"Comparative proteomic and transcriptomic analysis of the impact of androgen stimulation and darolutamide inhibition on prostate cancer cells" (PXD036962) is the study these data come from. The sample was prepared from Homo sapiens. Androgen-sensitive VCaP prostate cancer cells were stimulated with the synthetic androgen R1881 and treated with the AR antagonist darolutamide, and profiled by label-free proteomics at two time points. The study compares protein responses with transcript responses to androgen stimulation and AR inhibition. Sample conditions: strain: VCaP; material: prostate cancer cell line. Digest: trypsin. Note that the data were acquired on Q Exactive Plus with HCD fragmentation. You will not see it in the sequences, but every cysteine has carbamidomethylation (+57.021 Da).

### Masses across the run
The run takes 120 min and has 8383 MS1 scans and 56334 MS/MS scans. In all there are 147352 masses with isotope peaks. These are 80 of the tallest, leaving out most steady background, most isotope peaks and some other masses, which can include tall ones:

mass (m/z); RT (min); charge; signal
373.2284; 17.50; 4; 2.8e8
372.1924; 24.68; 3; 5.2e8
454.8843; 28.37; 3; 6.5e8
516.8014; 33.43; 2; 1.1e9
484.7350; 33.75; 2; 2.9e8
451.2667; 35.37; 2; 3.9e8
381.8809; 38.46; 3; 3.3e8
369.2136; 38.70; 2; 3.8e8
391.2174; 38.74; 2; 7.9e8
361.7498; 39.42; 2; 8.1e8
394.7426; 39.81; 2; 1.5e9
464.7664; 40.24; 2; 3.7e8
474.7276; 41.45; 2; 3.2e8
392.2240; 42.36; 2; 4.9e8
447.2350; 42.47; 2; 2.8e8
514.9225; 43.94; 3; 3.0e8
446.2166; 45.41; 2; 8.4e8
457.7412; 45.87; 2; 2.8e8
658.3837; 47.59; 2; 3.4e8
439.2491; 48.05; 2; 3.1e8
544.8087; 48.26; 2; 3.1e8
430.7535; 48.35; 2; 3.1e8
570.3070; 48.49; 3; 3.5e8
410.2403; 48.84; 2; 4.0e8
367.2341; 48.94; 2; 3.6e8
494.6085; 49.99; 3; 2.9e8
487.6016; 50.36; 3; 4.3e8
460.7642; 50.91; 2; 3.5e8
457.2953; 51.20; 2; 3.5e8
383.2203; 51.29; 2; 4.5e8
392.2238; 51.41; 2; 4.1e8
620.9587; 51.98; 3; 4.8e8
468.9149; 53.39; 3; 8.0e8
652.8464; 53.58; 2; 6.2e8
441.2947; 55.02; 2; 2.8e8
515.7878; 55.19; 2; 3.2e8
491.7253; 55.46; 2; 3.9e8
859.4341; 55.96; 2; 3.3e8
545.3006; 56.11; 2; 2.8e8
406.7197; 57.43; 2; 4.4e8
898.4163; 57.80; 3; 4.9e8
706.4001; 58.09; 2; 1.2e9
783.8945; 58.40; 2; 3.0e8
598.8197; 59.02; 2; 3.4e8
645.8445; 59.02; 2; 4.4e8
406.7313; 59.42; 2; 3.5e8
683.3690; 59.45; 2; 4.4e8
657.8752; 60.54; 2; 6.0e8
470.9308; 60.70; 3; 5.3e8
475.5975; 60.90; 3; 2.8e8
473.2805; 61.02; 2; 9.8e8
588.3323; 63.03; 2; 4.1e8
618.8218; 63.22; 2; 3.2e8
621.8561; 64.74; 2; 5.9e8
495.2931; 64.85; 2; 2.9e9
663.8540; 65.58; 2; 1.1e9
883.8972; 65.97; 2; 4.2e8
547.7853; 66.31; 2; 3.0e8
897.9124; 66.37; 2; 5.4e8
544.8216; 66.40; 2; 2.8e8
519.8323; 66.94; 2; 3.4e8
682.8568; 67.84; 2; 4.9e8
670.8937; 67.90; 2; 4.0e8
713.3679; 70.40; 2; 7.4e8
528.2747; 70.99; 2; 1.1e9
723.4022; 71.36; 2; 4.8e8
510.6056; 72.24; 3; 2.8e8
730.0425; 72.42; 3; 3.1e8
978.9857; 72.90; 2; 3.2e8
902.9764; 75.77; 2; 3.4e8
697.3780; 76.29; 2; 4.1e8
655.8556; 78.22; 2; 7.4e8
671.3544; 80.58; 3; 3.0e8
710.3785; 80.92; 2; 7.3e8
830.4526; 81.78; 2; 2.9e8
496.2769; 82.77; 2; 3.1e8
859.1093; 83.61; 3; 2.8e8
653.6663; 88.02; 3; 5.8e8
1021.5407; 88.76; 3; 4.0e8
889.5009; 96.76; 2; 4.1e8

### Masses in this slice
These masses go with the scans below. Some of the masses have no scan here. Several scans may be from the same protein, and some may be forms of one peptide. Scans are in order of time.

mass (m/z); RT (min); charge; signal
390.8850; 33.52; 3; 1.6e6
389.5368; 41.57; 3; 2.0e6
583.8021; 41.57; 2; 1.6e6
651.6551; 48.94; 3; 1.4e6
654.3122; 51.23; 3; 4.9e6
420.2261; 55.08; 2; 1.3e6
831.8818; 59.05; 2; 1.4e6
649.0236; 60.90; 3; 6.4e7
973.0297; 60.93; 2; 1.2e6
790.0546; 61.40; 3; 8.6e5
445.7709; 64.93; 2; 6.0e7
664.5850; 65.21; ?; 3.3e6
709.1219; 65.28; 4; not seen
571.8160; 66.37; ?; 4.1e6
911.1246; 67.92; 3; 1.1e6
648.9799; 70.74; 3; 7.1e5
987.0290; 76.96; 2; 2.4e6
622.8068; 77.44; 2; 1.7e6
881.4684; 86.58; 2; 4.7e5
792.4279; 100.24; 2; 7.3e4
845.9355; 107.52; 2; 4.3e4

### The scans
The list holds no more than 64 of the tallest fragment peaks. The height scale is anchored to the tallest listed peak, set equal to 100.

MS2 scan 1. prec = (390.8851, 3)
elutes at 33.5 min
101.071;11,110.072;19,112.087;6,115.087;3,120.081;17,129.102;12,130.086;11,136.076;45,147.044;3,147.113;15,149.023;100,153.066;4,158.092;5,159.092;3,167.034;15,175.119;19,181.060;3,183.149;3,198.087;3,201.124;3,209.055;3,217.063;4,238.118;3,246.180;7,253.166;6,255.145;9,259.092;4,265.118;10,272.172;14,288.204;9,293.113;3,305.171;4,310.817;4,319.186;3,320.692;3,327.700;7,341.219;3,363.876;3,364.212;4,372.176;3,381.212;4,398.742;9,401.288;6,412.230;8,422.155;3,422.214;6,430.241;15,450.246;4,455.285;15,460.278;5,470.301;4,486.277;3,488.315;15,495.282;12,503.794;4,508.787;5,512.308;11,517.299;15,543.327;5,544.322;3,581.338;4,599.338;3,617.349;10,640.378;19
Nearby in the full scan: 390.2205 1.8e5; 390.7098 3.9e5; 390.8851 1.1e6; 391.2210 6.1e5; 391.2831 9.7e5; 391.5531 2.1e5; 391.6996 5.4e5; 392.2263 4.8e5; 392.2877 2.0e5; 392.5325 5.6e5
Fragment assignments: 112.087 = R-NH3 immonium, 158.092 = y1-NH3+, 175.119 = y1+, 198.087 = b2-CH4SO+, 255.145 = y2-NH3+, 272.172 = y2+, 320.692 = y6++, 398.742 = y7++, 412.230 = y4-H2O+, 430.241 = y4+, 450.246 = b8++, 455.285 = y8++, 503.794 = y9-NH3++, 512.308 = y9++, 543.327 = y5+, 640.378 = y6+
Possible sequences:
- M(+15.99)NLRPLGTPR (confidence 99%)
Protein: DIS3-like exonuclease 2 (DIS3L2, Q8IYB7)

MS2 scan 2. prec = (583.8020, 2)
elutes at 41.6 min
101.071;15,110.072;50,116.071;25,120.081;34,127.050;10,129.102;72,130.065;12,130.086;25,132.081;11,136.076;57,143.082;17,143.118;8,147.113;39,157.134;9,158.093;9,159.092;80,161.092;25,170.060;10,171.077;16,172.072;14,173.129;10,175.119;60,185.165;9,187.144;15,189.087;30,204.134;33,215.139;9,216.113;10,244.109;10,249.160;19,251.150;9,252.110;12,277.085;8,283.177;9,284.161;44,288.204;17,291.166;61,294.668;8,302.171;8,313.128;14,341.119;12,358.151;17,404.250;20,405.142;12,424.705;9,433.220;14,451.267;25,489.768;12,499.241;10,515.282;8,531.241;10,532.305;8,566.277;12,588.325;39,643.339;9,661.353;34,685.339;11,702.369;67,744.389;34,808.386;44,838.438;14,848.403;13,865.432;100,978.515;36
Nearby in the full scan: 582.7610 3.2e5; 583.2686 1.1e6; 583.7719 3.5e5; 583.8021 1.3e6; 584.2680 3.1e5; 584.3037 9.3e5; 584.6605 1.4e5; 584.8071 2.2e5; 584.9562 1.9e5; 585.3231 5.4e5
Fragment assignments: 110.072 = H immonium, 136.076 = Y immonium, 158.093 = y1-NH3+, 161.092 = a2+, 171.077 = b2-H2O+, 175.119 = y1+, 187.144 = int. TL-CO, 189.087 = b2+, 215.139 = int. TL, 252.110 = int. NH, 284.161 = b3-H2O+, 288.204 = y2+, 294.668 = y4++, 302.171 = b3+, 424.705 = y6-NH3++, 433.220 = y6++, 451.267 = y3+, 588.325 = y4+, 685.339 = y5-NH3+, 702.369 = y5+, 848.403 = y6-NH3+, 865.432 = y6+, 978.515 = y7+
Possible sequences:
- STLYNHYLR (confidence 99%)
Protein: Transcription factor RFX3 (RFX3, P48380)
Another precursor seems to contribute: NGWM(+15.99)EQISGK (2+, m/z 583.27): 147.113 = y1+, 172.072 = b2+, 204.134 = y2+, 291.166 = y3+, 358.151 = b3+, 404.250 = y4+, 532.305 = y5+, 661.353 = y6+, 808.386 = y7+

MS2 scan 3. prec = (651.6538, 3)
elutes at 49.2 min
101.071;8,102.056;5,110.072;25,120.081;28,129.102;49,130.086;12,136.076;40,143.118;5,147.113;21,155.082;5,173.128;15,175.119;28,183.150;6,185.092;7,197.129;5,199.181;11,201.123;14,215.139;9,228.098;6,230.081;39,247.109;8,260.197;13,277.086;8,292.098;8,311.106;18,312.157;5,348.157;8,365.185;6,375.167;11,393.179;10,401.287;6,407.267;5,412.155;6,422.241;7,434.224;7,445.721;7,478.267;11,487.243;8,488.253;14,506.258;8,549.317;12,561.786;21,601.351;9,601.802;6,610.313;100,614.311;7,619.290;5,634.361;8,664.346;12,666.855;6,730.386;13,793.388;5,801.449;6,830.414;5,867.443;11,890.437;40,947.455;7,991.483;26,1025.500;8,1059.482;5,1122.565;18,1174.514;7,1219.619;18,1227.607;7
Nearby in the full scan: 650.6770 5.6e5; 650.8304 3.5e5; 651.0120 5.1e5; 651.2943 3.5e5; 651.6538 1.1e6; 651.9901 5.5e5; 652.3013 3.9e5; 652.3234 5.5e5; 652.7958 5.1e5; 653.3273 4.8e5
Fragment assignments: 101.071 = Q immonium, 102.056 = E immonium, 110.072 = H immonium, 175.119 = y1+, 228.098 = b3-CH4SO+, 292.098 = b3+, 434.224 = y7++, 488.253 = y4+, 561.786 = y10++, 601.802 = y11-NH3++, 610.313 = y11++, 666.855 = y12++, 730.386 = y6+, 867.443 = y7+, 1122.565 = y10+, 1219.619 = y11+
Possible sequences:
- SGM(+15.99)ESILPPSAHELAQNR (confidence 99%)
Protein: Patatin-like phospholipase domain-containing protein 4 (PNPLA4, P41247)

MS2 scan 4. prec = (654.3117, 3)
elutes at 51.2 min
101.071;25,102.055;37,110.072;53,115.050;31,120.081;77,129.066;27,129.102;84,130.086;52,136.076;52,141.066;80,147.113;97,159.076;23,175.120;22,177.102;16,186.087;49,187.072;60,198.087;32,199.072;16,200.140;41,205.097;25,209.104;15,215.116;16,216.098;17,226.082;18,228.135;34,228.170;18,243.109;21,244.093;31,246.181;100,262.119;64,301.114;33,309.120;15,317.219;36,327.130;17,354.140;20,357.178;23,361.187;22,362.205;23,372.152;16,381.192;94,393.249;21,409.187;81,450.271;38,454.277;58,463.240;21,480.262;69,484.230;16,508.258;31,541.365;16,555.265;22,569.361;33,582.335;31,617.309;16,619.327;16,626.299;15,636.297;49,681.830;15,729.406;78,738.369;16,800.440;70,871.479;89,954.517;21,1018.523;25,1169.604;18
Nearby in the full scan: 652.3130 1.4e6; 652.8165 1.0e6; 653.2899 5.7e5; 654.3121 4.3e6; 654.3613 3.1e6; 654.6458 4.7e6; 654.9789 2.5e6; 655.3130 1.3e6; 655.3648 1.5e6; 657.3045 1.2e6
Fragment assignments: 101.071 = Q immonium, 102.055 = E immonium, 110.072 = H immonium, 115.050 = b2+, 120.081 = F immonium, 129.102 = y1-H2O+, 130.086 = y1-NH3+, 147.113 = y1+, 186.087 = b3+, 228.170 = y2-H2O+, 243.109 = b4+, 246.181 = y2+, 301.114 = int. GEN, 317.219 = y3+, 354.140 = b5-H2O+, 357.178 = int. ENL, 372.152 = b5+, 454.277 = y4+, 484.230 = int. AFQH, 582.335 = y5+, 617.309 = y11++, 681.830 = y12++, 729.406 = y6+, 738.369 = y13++, 800.440 = y7+, 871.479 = y8+, 954.517 = y9-CH4SO+, 1018.523 = y9+, 1169.604 = y11-CH4SO+
Possible sequences:
- GGAGENLENTM(+15.99)AAFQHAVK (confidence 99%)
Protein: Lysophospholipase D GDPD1 (GDPD1, Q8N9F7)

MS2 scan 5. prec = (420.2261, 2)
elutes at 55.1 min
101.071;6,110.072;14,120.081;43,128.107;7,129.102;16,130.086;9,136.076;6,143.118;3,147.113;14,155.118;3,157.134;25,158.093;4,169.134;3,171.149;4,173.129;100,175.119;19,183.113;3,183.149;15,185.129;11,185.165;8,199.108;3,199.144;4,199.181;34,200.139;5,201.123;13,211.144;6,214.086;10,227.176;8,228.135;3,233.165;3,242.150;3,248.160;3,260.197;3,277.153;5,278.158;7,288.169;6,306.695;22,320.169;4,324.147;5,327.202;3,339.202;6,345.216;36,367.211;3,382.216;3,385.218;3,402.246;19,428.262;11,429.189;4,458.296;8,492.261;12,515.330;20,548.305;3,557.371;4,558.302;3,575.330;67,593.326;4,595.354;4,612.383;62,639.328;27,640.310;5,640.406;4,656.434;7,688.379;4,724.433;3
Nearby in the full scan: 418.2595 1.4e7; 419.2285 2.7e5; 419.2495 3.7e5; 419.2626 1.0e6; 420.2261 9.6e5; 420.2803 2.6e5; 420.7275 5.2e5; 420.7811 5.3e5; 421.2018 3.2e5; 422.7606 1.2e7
Fragment assignments: 120.081 = F immonium, 158.093 = y1-NH3+, 173.129 = a2+, 175.119 = y1+, 183.113 = b2-H2O+, 201.123 = b2+, 288.169 = y5-CH4SO++, 320.169 = y5++, 428.262 = y4-CH4SO+, 492.261 = y4+, 575.330 = y5-CH4SO+, 639.328 = y5+
Possible sequences:
- SIFM(+15.99)GLR (confidence 80%)
- anything else (confidence 20%)
Protein: Transcription factor RFX3 (RFX3, P48380), if the peptide is right

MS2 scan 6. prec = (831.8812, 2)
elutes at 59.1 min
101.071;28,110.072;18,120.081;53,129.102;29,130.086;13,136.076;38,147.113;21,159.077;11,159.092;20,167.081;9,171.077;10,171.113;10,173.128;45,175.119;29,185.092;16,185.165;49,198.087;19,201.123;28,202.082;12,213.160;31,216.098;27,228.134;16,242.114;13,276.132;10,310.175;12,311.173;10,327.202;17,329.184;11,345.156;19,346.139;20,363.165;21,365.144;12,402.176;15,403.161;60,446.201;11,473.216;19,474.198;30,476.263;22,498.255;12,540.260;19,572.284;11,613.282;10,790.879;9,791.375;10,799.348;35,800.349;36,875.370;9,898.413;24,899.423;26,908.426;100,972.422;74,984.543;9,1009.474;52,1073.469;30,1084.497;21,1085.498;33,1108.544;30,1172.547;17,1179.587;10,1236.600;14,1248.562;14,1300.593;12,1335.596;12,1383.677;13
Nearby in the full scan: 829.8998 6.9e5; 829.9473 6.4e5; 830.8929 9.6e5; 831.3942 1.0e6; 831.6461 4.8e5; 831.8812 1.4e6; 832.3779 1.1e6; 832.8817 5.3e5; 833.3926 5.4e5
Fragment assignments: 101.071 = a1+, 120.081 = F immonium, 136.076 = Y immonium, 171.113 = int. AV, 173.128 = int. VT-CO, 175.119 = y1+, 198.087 = b2-H2O+, 201.123 = int. VT, 216.098 = b2+, 228.134 = int. GAV, 276.132 = int. FGA, 329.184 = int. GAVT, 345.156 = b3-H2O+, 346.139 = b3-NH3+, 363.165 = b3+, 402.176 = b4-H2O+, 403.161 = b4-NH3+, 473.216 = b5-H2O+, 474.198 = b5-NH3+, 476.263 = y4-CH4SO+, 540.260 = y4+, 572.284 = b6-H2O+, 613.282 = y11-H2O++, 875.370 = y7+, 908.426 = y8-CH4SO+, 972.422 = y8+, 1009.474 = y9-CH4SO+, 1073.469 = y9+, 1108.544 = y10-CH4SO+, 1172.547 = y10+, 1236.600 = y12-CH4SO+, 1300.593 = y12+
Possible sequences:
- QSFGAVTPGYDFM(+15.99)AR (confidence 99%)
Protein: Patatin-like phospholipase domain-containing protein 4 (PNPLA4, P41247)
Another precursor seems to contribute: VLNSYWVGEDSTYK (2+, m/z 830.90): 147.113 = y1+, 213.160 = b2+, 310.175 = y2+, 327.202 = b3+, 498.255 = y4+, 799.348 = y7+, 898.413 = y8+, 1084.497 = y9+

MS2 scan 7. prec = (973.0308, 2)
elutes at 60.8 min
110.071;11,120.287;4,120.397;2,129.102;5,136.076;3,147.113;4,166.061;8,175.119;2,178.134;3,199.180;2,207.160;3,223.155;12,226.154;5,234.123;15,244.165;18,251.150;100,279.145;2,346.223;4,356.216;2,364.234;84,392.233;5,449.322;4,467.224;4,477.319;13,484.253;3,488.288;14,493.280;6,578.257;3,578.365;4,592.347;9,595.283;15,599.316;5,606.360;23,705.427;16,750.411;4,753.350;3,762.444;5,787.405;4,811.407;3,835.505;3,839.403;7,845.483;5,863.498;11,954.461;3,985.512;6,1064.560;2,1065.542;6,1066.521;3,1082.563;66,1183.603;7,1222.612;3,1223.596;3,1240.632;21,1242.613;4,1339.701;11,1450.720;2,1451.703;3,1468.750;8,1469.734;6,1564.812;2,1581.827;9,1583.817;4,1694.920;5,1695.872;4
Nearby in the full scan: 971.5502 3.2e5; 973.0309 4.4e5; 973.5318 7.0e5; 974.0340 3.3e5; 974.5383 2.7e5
Fragment assignments: 110.071 = H immonium, 129.102 = y1-H2O+, 147.113 = y1+, 223.155 = a2+, 226.154 = y2-H2O+, 244.165 = y2+, 251.150 = b2+, 346.223 = b3-H2O+, 356.216 = int. IIE, 364.234 = b3+, 449.322 = a4+, 467.224 = int. PPTGN, 477.319 = b4+, 484.253 = y9-H2O++, 488.288 = y4+, 493.280 = int. HIIE, 578.365 = a5+, 595.283 = int. PPTGNQ, 599.316 = y5-NH3+, 606.360 = b5+, 705.427 = b6+, 762.444 = b7+, 787.405 = y7+, 835.505 = a8+, 845.483 = b8-H2O+, 863.498 = b8+, 985.512 = y9+, 1064.560 = y10-H2O+, 1065.542 = y10-NH3+, 1082.563 = y10+, 1183.603 = y11+, 1222.612 = y12-H2O+, 1223.596 = y12-NH3+, 1240.632 = y12+, 1339.701 = y13+, 1450.720 = y14-H2O+, 1451.703 = y14-NH3+, 1468.750 = y14+, 1564.812 = y15-NH3+, 1581.827 = y15+, 1694.920 = y16+
Possible sequences:
- LHIIEVGTPPTGNQPFPK (confidence 99%)
Protein: Clathrin heavy chain 1 (CLTC, Q00610)

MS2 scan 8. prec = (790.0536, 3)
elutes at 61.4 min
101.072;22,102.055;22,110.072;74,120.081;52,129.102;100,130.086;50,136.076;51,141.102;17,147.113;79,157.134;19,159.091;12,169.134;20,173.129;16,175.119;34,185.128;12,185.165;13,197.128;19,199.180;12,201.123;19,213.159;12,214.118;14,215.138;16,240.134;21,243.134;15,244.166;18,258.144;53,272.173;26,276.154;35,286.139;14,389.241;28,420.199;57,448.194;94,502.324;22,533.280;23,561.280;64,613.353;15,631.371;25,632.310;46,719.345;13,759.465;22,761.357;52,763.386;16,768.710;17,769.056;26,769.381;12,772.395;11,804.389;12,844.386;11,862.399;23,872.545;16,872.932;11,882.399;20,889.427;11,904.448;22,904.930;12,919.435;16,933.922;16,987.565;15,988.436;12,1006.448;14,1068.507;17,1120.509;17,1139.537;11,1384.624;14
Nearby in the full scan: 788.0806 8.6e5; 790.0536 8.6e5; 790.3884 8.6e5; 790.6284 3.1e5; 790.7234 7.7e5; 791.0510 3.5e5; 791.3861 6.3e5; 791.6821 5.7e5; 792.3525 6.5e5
Fragment assignments: 101.072 = Q immonium, 102.055 = E immonium, 110.072 = H immonium, 129.102 = y1-H2O+, 130.086 = y1-NH3+, 147.113 = y1+, 157.134 = int. LA-CO, 185.128 = int. LA, 215.138 = int. EL-CO, 243.134 = int. EL, 258.144 = y2-H2O+, 276.154 = y2+, 389.241 = y3+, 420.199 = a4+, 448.194 = b4+, 502.324 = y4+, 533.280 = a5+, 561.280 = b5+, 613.353 = y5-H2O+, 631.371 = y5+, 632.310 = b6+, 759.465 = y6+, 761.357 = b7+, 804.389 = y14++, 844.386 = b8-H2O+, 862.399 = b8+, 872.545 = y7+, 904.448 = y16++, 919.435 = b9+, 933.922 = b17++, 987.565 = y8+, 988.436 = b10-H2O+, 1006.448 = b10+, 1120.509 = b11+
Possible sequences:
- (-17.03)-QAQHLAETGSNM(+15.99)NDLKELLEK (confidence 99%)
Protein: Superkiller complex protein 3 (SKIC3, Q6PGP7)

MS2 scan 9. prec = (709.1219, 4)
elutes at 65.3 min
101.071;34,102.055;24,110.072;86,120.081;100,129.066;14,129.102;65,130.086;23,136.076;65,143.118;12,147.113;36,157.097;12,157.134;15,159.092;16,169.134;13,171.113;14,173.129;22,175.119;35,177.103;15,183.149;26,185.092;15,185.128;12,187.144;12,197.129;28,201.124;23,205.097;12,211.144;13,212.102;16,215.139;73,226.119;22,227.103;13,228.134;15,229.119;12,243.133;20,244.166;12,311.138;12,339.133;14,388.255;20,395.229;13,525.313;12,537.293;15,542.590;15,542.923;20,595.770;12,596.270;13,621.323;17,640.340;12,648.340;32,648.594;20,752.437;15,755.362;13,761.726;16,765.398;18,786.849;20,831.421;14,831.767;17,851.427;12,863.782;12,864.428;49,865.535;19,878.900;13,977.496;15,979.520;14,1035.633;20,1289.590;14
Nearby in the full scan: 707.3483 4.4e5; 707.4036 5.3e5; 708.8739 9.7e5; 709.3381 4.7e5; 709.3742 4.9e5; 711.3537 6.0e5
Fragment assignments: 101.071 = Q immonium, 102.055 = a1+, 110.072 = H immonium, 129.102 = y1-H2O+, 130.086 = y1-NH3+, 147.113 = y1+, 201.124 = y2-NH3+, 215.139 = a2+, 243.133 = b2+, 388.255 = y4+, 395.229 = int. PPIS, 525.313 = y5+, 621.323 = int. PPISPE, 752.437 = y7+, 831.421 = y23+++, 863.782 = y24+++, 865.535 = y8+, 1035.633 = y10+
Possible sequences:
- ELPPISPEHSSEEVHQAVLNLHGIAK as its M+2 isotope (confidence 80%)
- ELPPISPEHSSEEVHQ(+0.98)AVLNLHGIAK as its M+1 isotope (confidence 5%)
The 1 Da shift has two readings: isotope or deamidation.
Protein: DIS3-like exonuclease 2 (DIS3L2, Q8IYB7)

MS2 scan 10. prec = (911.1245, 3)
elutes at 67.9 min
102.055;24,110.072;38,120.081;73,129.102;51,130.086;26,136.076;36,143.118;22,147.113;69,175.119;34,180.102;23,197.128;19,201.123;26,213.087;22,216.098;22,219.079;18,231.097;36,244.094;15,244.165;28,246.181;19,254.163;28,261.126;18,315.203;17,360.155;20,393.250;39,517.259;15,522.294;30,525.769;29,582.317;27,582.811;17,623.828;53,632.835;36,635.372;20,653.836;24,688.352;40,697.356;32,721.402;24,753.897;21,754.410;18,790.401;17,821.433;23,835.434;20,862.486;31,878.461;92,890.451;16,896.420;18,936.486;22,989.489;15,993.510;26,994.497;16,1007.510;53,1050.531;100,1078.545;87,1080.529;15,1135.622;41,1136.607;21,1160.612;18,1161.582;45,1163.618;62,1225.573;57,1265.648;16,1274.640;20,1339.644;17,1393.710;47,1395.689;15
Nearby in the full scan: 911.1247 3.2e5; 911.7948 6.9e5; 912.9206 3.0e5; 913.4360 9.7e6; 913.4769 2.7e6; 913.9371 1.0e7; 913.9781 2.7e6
Fragment assignments: 102.055 = E immonium, 120.081 = F immonium, 129.102 = y1-H2O+, 130.086 = y1-NH3+, 147.113 = y1+, 197.128 = y3++, 213.087 = int. TE-H2O, 216.098 = int. NT, 219.079 = int. M(+15.99)A, 231.097 = int. TE, 244.094 = int. EGG, 246.181 = y2+, 254.163 = b2+, 261.126 = int. IM(+15.99), 393.250 = y3+, 517.259 = b11-NH3++, 522.294 = y4+, 525.769 = b11++, 582.317 = b12++, 623.828 = b13-H2O++, 632.835 = b13++, 635.372 = y5+, 688.352 = b14-H2O++, 697.356 = b14++, 721.402 = b7+, 753.897 = b15++, 821.433 = y7+, 835.434 = b8+, 878.461 = y8+, 936.486 = b9+, 989.489 = y9-H2O+, 993.510 = b10+, 1007.510 = y9+, 1050.531 = b11+, 1078.545 = y10+, 1135.622 = a12+, 1161.582 = y11-CH4SO+, 1163.618 = b12+, 1225.573 = y11+, 1393.710 = b14+
Possible sequences:
- RPPPSSVNTGGITEIM(+15.99)AEGGELEFVK (confidence 99%)
Protein: RNA N(6)-adenosine-methyltransferase METTL16 (METTL16, Q86W50)

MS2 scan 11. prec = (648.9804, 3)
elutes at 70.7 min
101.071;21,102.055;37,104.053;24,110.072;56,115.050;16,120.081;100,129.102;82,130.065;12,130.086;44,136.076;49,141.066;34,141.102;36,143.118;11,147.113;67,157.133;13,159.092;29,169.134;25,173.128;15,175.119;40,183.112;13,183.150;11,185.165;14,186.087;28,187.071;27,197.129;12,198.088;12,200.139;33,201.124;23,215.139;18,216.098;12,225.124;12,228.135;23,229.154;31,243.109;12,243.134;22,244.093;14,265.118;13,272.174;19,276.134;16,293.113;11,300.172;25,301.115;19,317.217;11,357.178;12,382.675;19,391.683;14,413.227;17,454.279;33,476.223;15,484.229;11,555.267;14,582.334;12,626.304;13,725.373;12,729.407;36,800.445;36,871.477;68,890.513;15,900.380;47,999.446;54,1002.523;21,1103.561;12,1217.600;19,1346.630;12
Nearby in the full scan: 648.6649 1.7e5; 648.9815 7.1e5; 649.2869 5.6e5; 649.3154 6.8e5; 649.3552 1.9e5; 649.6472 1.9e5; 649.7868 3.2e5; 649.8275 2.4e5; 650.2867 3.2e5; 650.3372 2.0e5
Relative to scan 4, this peptide measures about 15.99 Da lighter. The peaks in common include scan 4's b4+, y1+, y3+, y4+, y5+, y6+, y7+ and y8+. Shifted by that mass: that scan's y9+ to 1002.523.
Fragment assignments: 101.071 = Q immonium, 102.055 = E immonium, 104.053 = M immonium, 110.072 = H immonium, 115.050 = b2+, 120.081 = F immonium, 129.102 = y1-H2O+, 130.086 = y1-NH3+, 147.113 = y1+, 186.087 = b3+, 229.154 = y2-NH3+, 243.109 = b4+, 301.115 = int. GEN, 317.217 = y3+, 357.178 = int. ENL, 454.279 = y4+, 484.229 = int. AFQH, 582.334 = y5+, 729.407 = y6+, 800.445 = y7+, 871.477 = y8+, 1002.523 = y9+, 1103.561 = y10+, 1217.600 = y11+, 1346.630 = y12+
Possible sequences:
- GGAGENLENTMAAFQHAVK (confidence 99%)
Protein: Lysophospholipase D GDPD1 (GDPD1, Q8N9F7)

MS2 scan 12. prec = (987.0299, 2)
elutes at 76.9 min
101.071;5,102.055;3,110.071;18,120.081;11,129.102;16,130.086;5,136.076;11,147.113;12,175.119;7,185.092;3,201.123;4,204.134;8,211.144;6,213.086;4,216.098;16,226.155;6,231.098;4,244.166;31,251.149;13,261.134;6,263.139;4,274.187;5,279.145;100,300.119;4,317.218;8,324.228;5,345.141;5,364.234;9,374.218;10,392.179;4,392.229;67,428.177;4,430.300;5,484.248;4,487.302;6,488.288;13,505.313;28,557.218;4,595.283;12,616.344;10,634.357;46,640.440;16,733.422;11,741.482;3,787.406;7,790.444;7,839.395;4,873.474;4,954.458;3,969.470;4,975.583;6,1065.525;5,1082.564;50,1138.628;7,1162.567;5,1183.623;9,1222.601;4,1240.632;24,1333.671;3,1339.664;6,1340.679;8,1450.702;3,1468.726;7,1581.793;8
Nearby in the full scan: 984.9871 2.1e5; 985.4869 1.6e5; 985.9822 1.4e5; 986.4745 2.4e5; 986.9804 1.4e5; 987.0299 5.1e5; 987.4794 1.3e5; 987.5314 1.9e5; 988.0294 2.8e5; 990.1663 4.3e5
Against scan 7, this peptide measures about 28.00 Da heavier. The peaks in common include that scan's y1+, y2+, y4+, y7+, y10+ and y12+. Moved by the same mass: that scan's b2+ to 279.145, b3+ to 392.229, b4+ to 505.313, b5+ to 634.357, b6+ to 733.422.
Fragment assignments: 101.071 = Q immonium, 102.055 = E immonium, 110.071 = H immonium, 120.081 = F immonium, 129.102 = y1-H2O+, 130.086 = y1-NH3+, 147.113 = y1+, 226.155 = y2-H2O+, 244.166 = y2+, 251.149 = a2+, 261.134 = b2-H2O+, 279.145 = b2+, 364.234 = a3+, 374.218 = b3-H2O+, 392.229 = b3+, 484.248 = y9-H2O++, 487.302 = b4-H2O+, 488.288 = y4+, 505.313 = b4+, 595.283 = int. PPTGNQ, 616.344 = y5+, 634.357 = b5+, 733.422 = b6+, 787.406 = y7+, 790.444 = b7+, 873.474 = b8-H2O+, 1065.525 = y10-NH3+, 1082.564 = y10+, 1240.632 = y12+, 1340.679 = b13-NH3+
Possible sequences:
- (+27.99)-LHIIEVGTPPTGNQPFPK (confidence 80%)
- anything else (confidence 20%)
Protein: Clathrin heavy chain 1 (CLTC, Q00610), if the peptide is right

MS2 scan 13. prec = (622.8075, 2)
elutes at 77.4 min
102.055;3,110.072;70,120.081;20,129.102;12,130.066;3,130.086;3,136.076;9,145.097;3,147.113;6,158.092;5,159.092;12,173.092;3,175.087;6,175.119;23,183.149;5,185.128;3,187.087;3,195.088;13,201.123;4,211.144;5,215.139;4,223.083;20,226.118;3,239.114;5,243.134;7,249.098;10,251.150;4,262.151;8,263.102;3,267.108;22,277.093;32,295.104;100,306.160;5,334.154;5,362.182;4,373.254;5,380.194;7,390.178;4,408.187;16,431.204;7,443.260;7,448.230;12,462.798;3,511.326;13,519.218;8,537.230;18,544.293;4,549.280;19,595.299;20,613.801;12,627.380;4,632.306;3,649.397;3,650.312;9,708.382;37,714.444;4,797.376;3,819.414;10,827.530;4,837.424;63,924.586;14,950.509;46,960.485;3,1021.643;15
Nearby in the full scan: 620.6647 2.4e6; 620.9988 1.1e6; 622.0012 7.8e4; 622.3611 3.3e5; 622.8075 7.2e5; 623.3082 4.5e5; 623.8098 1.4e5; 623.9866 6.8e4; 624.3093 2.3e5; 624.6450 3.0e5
Fragment assignments: 102.055 = E immonium, 110.072 = H immonium, 120.081 = F immonium, 158.092 = y1-NH3+, 159.092 = W immonium, 175.119 = y1+, 215.139 = int. LE-CO, 243.134 = int. LE, 251.150 = int. HL, 262.151 = y2+, 267.108 = a2+, 277.093 = b2-H2O+, 295.104 = b2+, 306.160 = int. FW-CO, 334.154 = int. FW, 380.194 = a3+, 390.178 = b3-H2O+, 408.187 = b3+, 431.204 = y3-NH3+, 448.230 = y3+, 519.218 = b4-H2O+, 537.230 = b4+, 544.293 = y8++, 595.299 = y4+, 613.801 = p-H2O++, 632.306 = b5-H2O+, 650.312 = b5+, 708.382 = y5+, 797.376 = b6+, 819.414 = y6-H2O+, 837.424 = y6+, 950.509 = y7+
Possible sequences:
- (+27.99)-EHLELFWSR (confidence 90%)
Protein: Clathrin heavy chain 1 (CLTC, Q00610) (or a close relative)

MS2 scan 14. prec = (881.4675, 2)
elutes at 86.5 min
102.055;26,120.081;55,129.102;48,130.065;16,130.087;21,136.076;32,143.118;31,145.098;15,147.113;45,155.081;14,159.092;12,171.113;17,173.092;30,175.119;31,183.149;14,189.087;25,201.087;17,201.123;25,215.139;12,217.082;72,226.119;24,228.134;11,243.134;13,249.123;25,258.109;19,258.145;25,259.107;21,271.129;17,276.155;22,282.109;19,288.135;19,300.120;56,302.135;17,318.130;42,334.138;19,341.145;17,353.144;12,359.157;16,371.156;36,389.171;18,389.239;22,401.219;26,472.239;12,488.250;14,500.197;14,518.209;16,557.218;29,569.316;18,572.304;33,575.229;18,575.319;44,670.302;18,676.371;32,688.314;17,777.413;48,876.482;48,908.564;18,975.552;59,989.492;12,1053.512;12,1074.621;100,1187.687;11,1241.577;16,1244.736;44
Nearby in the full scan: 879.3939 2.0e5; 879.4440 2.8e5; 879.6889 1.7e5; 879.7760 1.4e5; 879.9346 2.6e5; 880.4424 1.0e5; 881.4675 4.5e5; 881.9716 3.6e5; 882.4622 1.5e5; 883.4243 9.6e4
Fragment assignments: 102.055 = E immonium, 129.102 = y1-H2O+, 130.087 = y1-NH3+, 143.118 = int. GI-CO, 145.098 = int. TA-CO, 147.113 = y1+, 155.081 = int. TA-H2O, 159.092 = W immonium, 171.113 = int. GI, 173.092 = int. TA, 189.087 = a2+, 201.087 = int. AE, 201.123 = int. VT, 215.139 = int. IE-CO, 217.082 = b2+, 243.134 = int. IE, 258.109 = int. AEG, 258.145 = y2-H2O+, 276.155 = y2+, 288.135 = int. TW, 300.120 = b3-H2O+, 302.135 = int. ETA, 318.130 = b3+, 359.157 = int. TAEG, 371.156 = b4-H2O+, 389.171 = b4+, 389.239 = y3+, 401.219 = int. TWI, 488.250 = int. VTTW, 500.197 = b5-H2O+, 518.209 = b5+, 557.218 = b6-H2O+, 575.229 = b6+, 575.319 = y4+, 670.302 = b7-H2O+, 676.371 = y5+, 688.314 = b7+, 777.413 = y6+, 876.482 = y7+, 975.552 = y8+, 1074.621 = y9+, 1244.736 = y11+
Possible sequences:
- SETAEGIVVVTTWIEK (confidence 99%)
Protein: RNA N(6)-adenosine-methyltransferase METTL16 (METTL16, Q86W50)

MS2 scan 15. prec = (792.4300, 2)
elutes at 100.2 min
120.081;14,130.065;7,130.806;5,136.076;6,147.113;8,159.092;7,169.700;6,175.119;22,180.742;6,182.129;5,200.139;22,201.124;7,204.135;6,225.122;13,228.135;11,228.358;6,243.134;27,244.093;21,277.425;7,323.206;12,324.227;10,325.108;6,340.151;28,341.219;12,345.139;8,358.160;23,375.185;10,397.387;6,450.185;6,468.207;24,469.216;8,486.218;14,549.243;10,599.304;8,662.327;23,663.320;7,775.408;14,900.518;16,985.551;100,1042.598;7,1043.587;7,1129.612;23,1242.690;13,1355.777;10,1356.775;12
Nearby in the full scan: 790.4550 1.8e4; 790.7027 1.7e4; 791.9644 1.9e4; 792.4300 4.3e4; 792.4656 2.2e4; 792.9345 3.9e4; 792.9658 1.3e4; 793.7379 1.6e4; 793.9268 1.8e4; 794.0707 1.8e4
Fragment assignments: 175.119 = y1+, 225.122 = b2-H2O+, 243.134 = b2+, 244.093 = int. DQ, 324.227 = int. LPL, 340.151 = b3-H2O+, 345.139 = int. TDQ, 358.160 = b3+, 468.207 = b4-H2O+, 486.218 = b4+, 549.243 = y4+, 599.304 = b5+, 662.327 = y5+, 775.408 = y6+, 985.551 = y8+
Possible sequences:
- (+27.99)-LTDQLPLIIVCDR (confidence 85%)
- anything else (confidence 15%)
Protein: Clathrin heavy chain 1 (CLTC, Q00610) (or a close relative)

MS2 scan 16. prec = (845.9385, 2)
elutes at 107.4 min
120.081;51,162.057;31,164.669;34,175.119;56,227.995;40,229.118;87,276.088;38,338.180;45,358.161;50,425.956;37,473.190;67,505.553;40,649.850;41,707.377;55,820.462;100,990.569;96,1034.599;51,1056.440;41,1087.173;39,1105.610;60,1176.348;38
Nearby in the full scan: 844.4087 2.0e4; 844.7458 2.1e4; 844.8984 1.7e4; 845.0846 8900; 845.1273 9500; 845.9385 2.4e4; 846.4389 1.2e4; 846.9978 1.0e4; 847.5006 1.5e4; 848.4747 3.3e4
Fragment assignments: 175.119 = y1+, 229.118 = b2+, 338.180 = y2+, 358.161 = b3+, 473.190 = b4+, 707.377 = y5+, 820.462 = y6+, 990.569 = y8+, 1105.610 = y9+
Possible sequences:
- (+27.99)-TVEDLDGLIQQIYR (confidence 85%)
- anything else (confidence 15%)
Protein: A-kinase anchor protein 8-like (AKAP8L, Q9ULX6)

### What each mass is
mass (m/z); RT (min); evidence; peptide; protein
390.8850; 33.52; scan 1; M(+15.99)NLRPLGTPR; DIS3L2
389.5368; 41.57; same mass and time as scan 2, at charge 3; STLYNHYLR; RFX3
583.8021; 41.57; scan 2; STLYNHYLR; RFX3
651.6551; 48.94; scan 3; SGM(+15.99)ESILPPSAHELAQNR; PNPLA4
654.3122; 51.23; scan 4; GGAGENLENTM(+15.99)AAFQHAVK; GDPD1
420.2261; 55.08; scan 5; SIFM(+15.99)GLR (uncertain); RFX3, if the peptide is right
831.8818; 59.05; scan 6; QSFGAVTPGYDFM(+15.99)AR; PNPLA4
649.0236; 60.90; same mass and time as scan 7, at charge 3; LHIIEVGTPPTGNQPFPK; CLTC
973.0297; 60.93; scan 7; LHIIEVGTPPTGNQPFPK; CLTC
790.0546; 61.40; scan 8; (-17.03)-QAQHLAETGSNM(+15.99)NDLKELLEK; SKIC3
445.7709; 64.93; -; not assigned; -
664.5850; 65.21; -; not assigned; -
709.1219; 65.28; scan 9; ELPPISPEHSSEEVHQAVLNLHGIAK as its M+2 isotope (uncertain); DIS3L2
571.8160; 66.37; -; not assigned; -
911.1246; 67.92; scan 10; RPPPSSVNTGGITEIM(+15.99)AEGGELEFVK; METTL16
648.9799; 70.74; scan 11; GGAGENLENTMAAFQHAVK; GDPD1
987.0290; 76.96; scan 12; (+27.99)-LHIIEVGTPPTGNQPFPK (uncertain); CLTC, if the peptide is right
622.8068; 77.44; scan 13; (+27.99)-EHLELFWSR; CLTC (or a close relative)
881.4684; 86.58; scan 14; SETAEGIVVVTTWIEK; METTL16
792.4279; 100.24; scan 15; (+27.99)-LTDQLPLIIVCDR; CLTC (or a close relative)
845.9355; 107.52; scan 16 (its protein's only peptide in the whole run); (+27.99)-TVEDLDGLIQQIYR; AKAP8L (rests on one peptide)

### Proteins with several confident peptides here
- Scans 1 and 9: 2 peptides of DIS3-like exonuclease 2 (DIS3L2, Q8IYB7). These scans cover residues 8-17 and 512-537 of its 885 residues.
- Scans 3 and 6: 2 peptides of Patatin-like phospholipase domain-containing protein 4 (PNPLA4, P41247). These scans cover residues 76-90 and 93-110 of its 253 residues.
- Scans 7, 13 and 15: 3 peptides of Clathrin heavy chain 1 (CLTC, Q00610). These scans cover residues 228-245, 768-780 and 1334-1342 of its 1675 residues. 2 of the peptides could also come from a close relative. Scan 12 may belong here too.
- Scans 10 and 14: 2 peptides of RNA N(6)-adenosine-methyltransferase METTL16 (METTL16, Q86W50). These scans cover residues 204-229 and 333-348 of its 562 residues.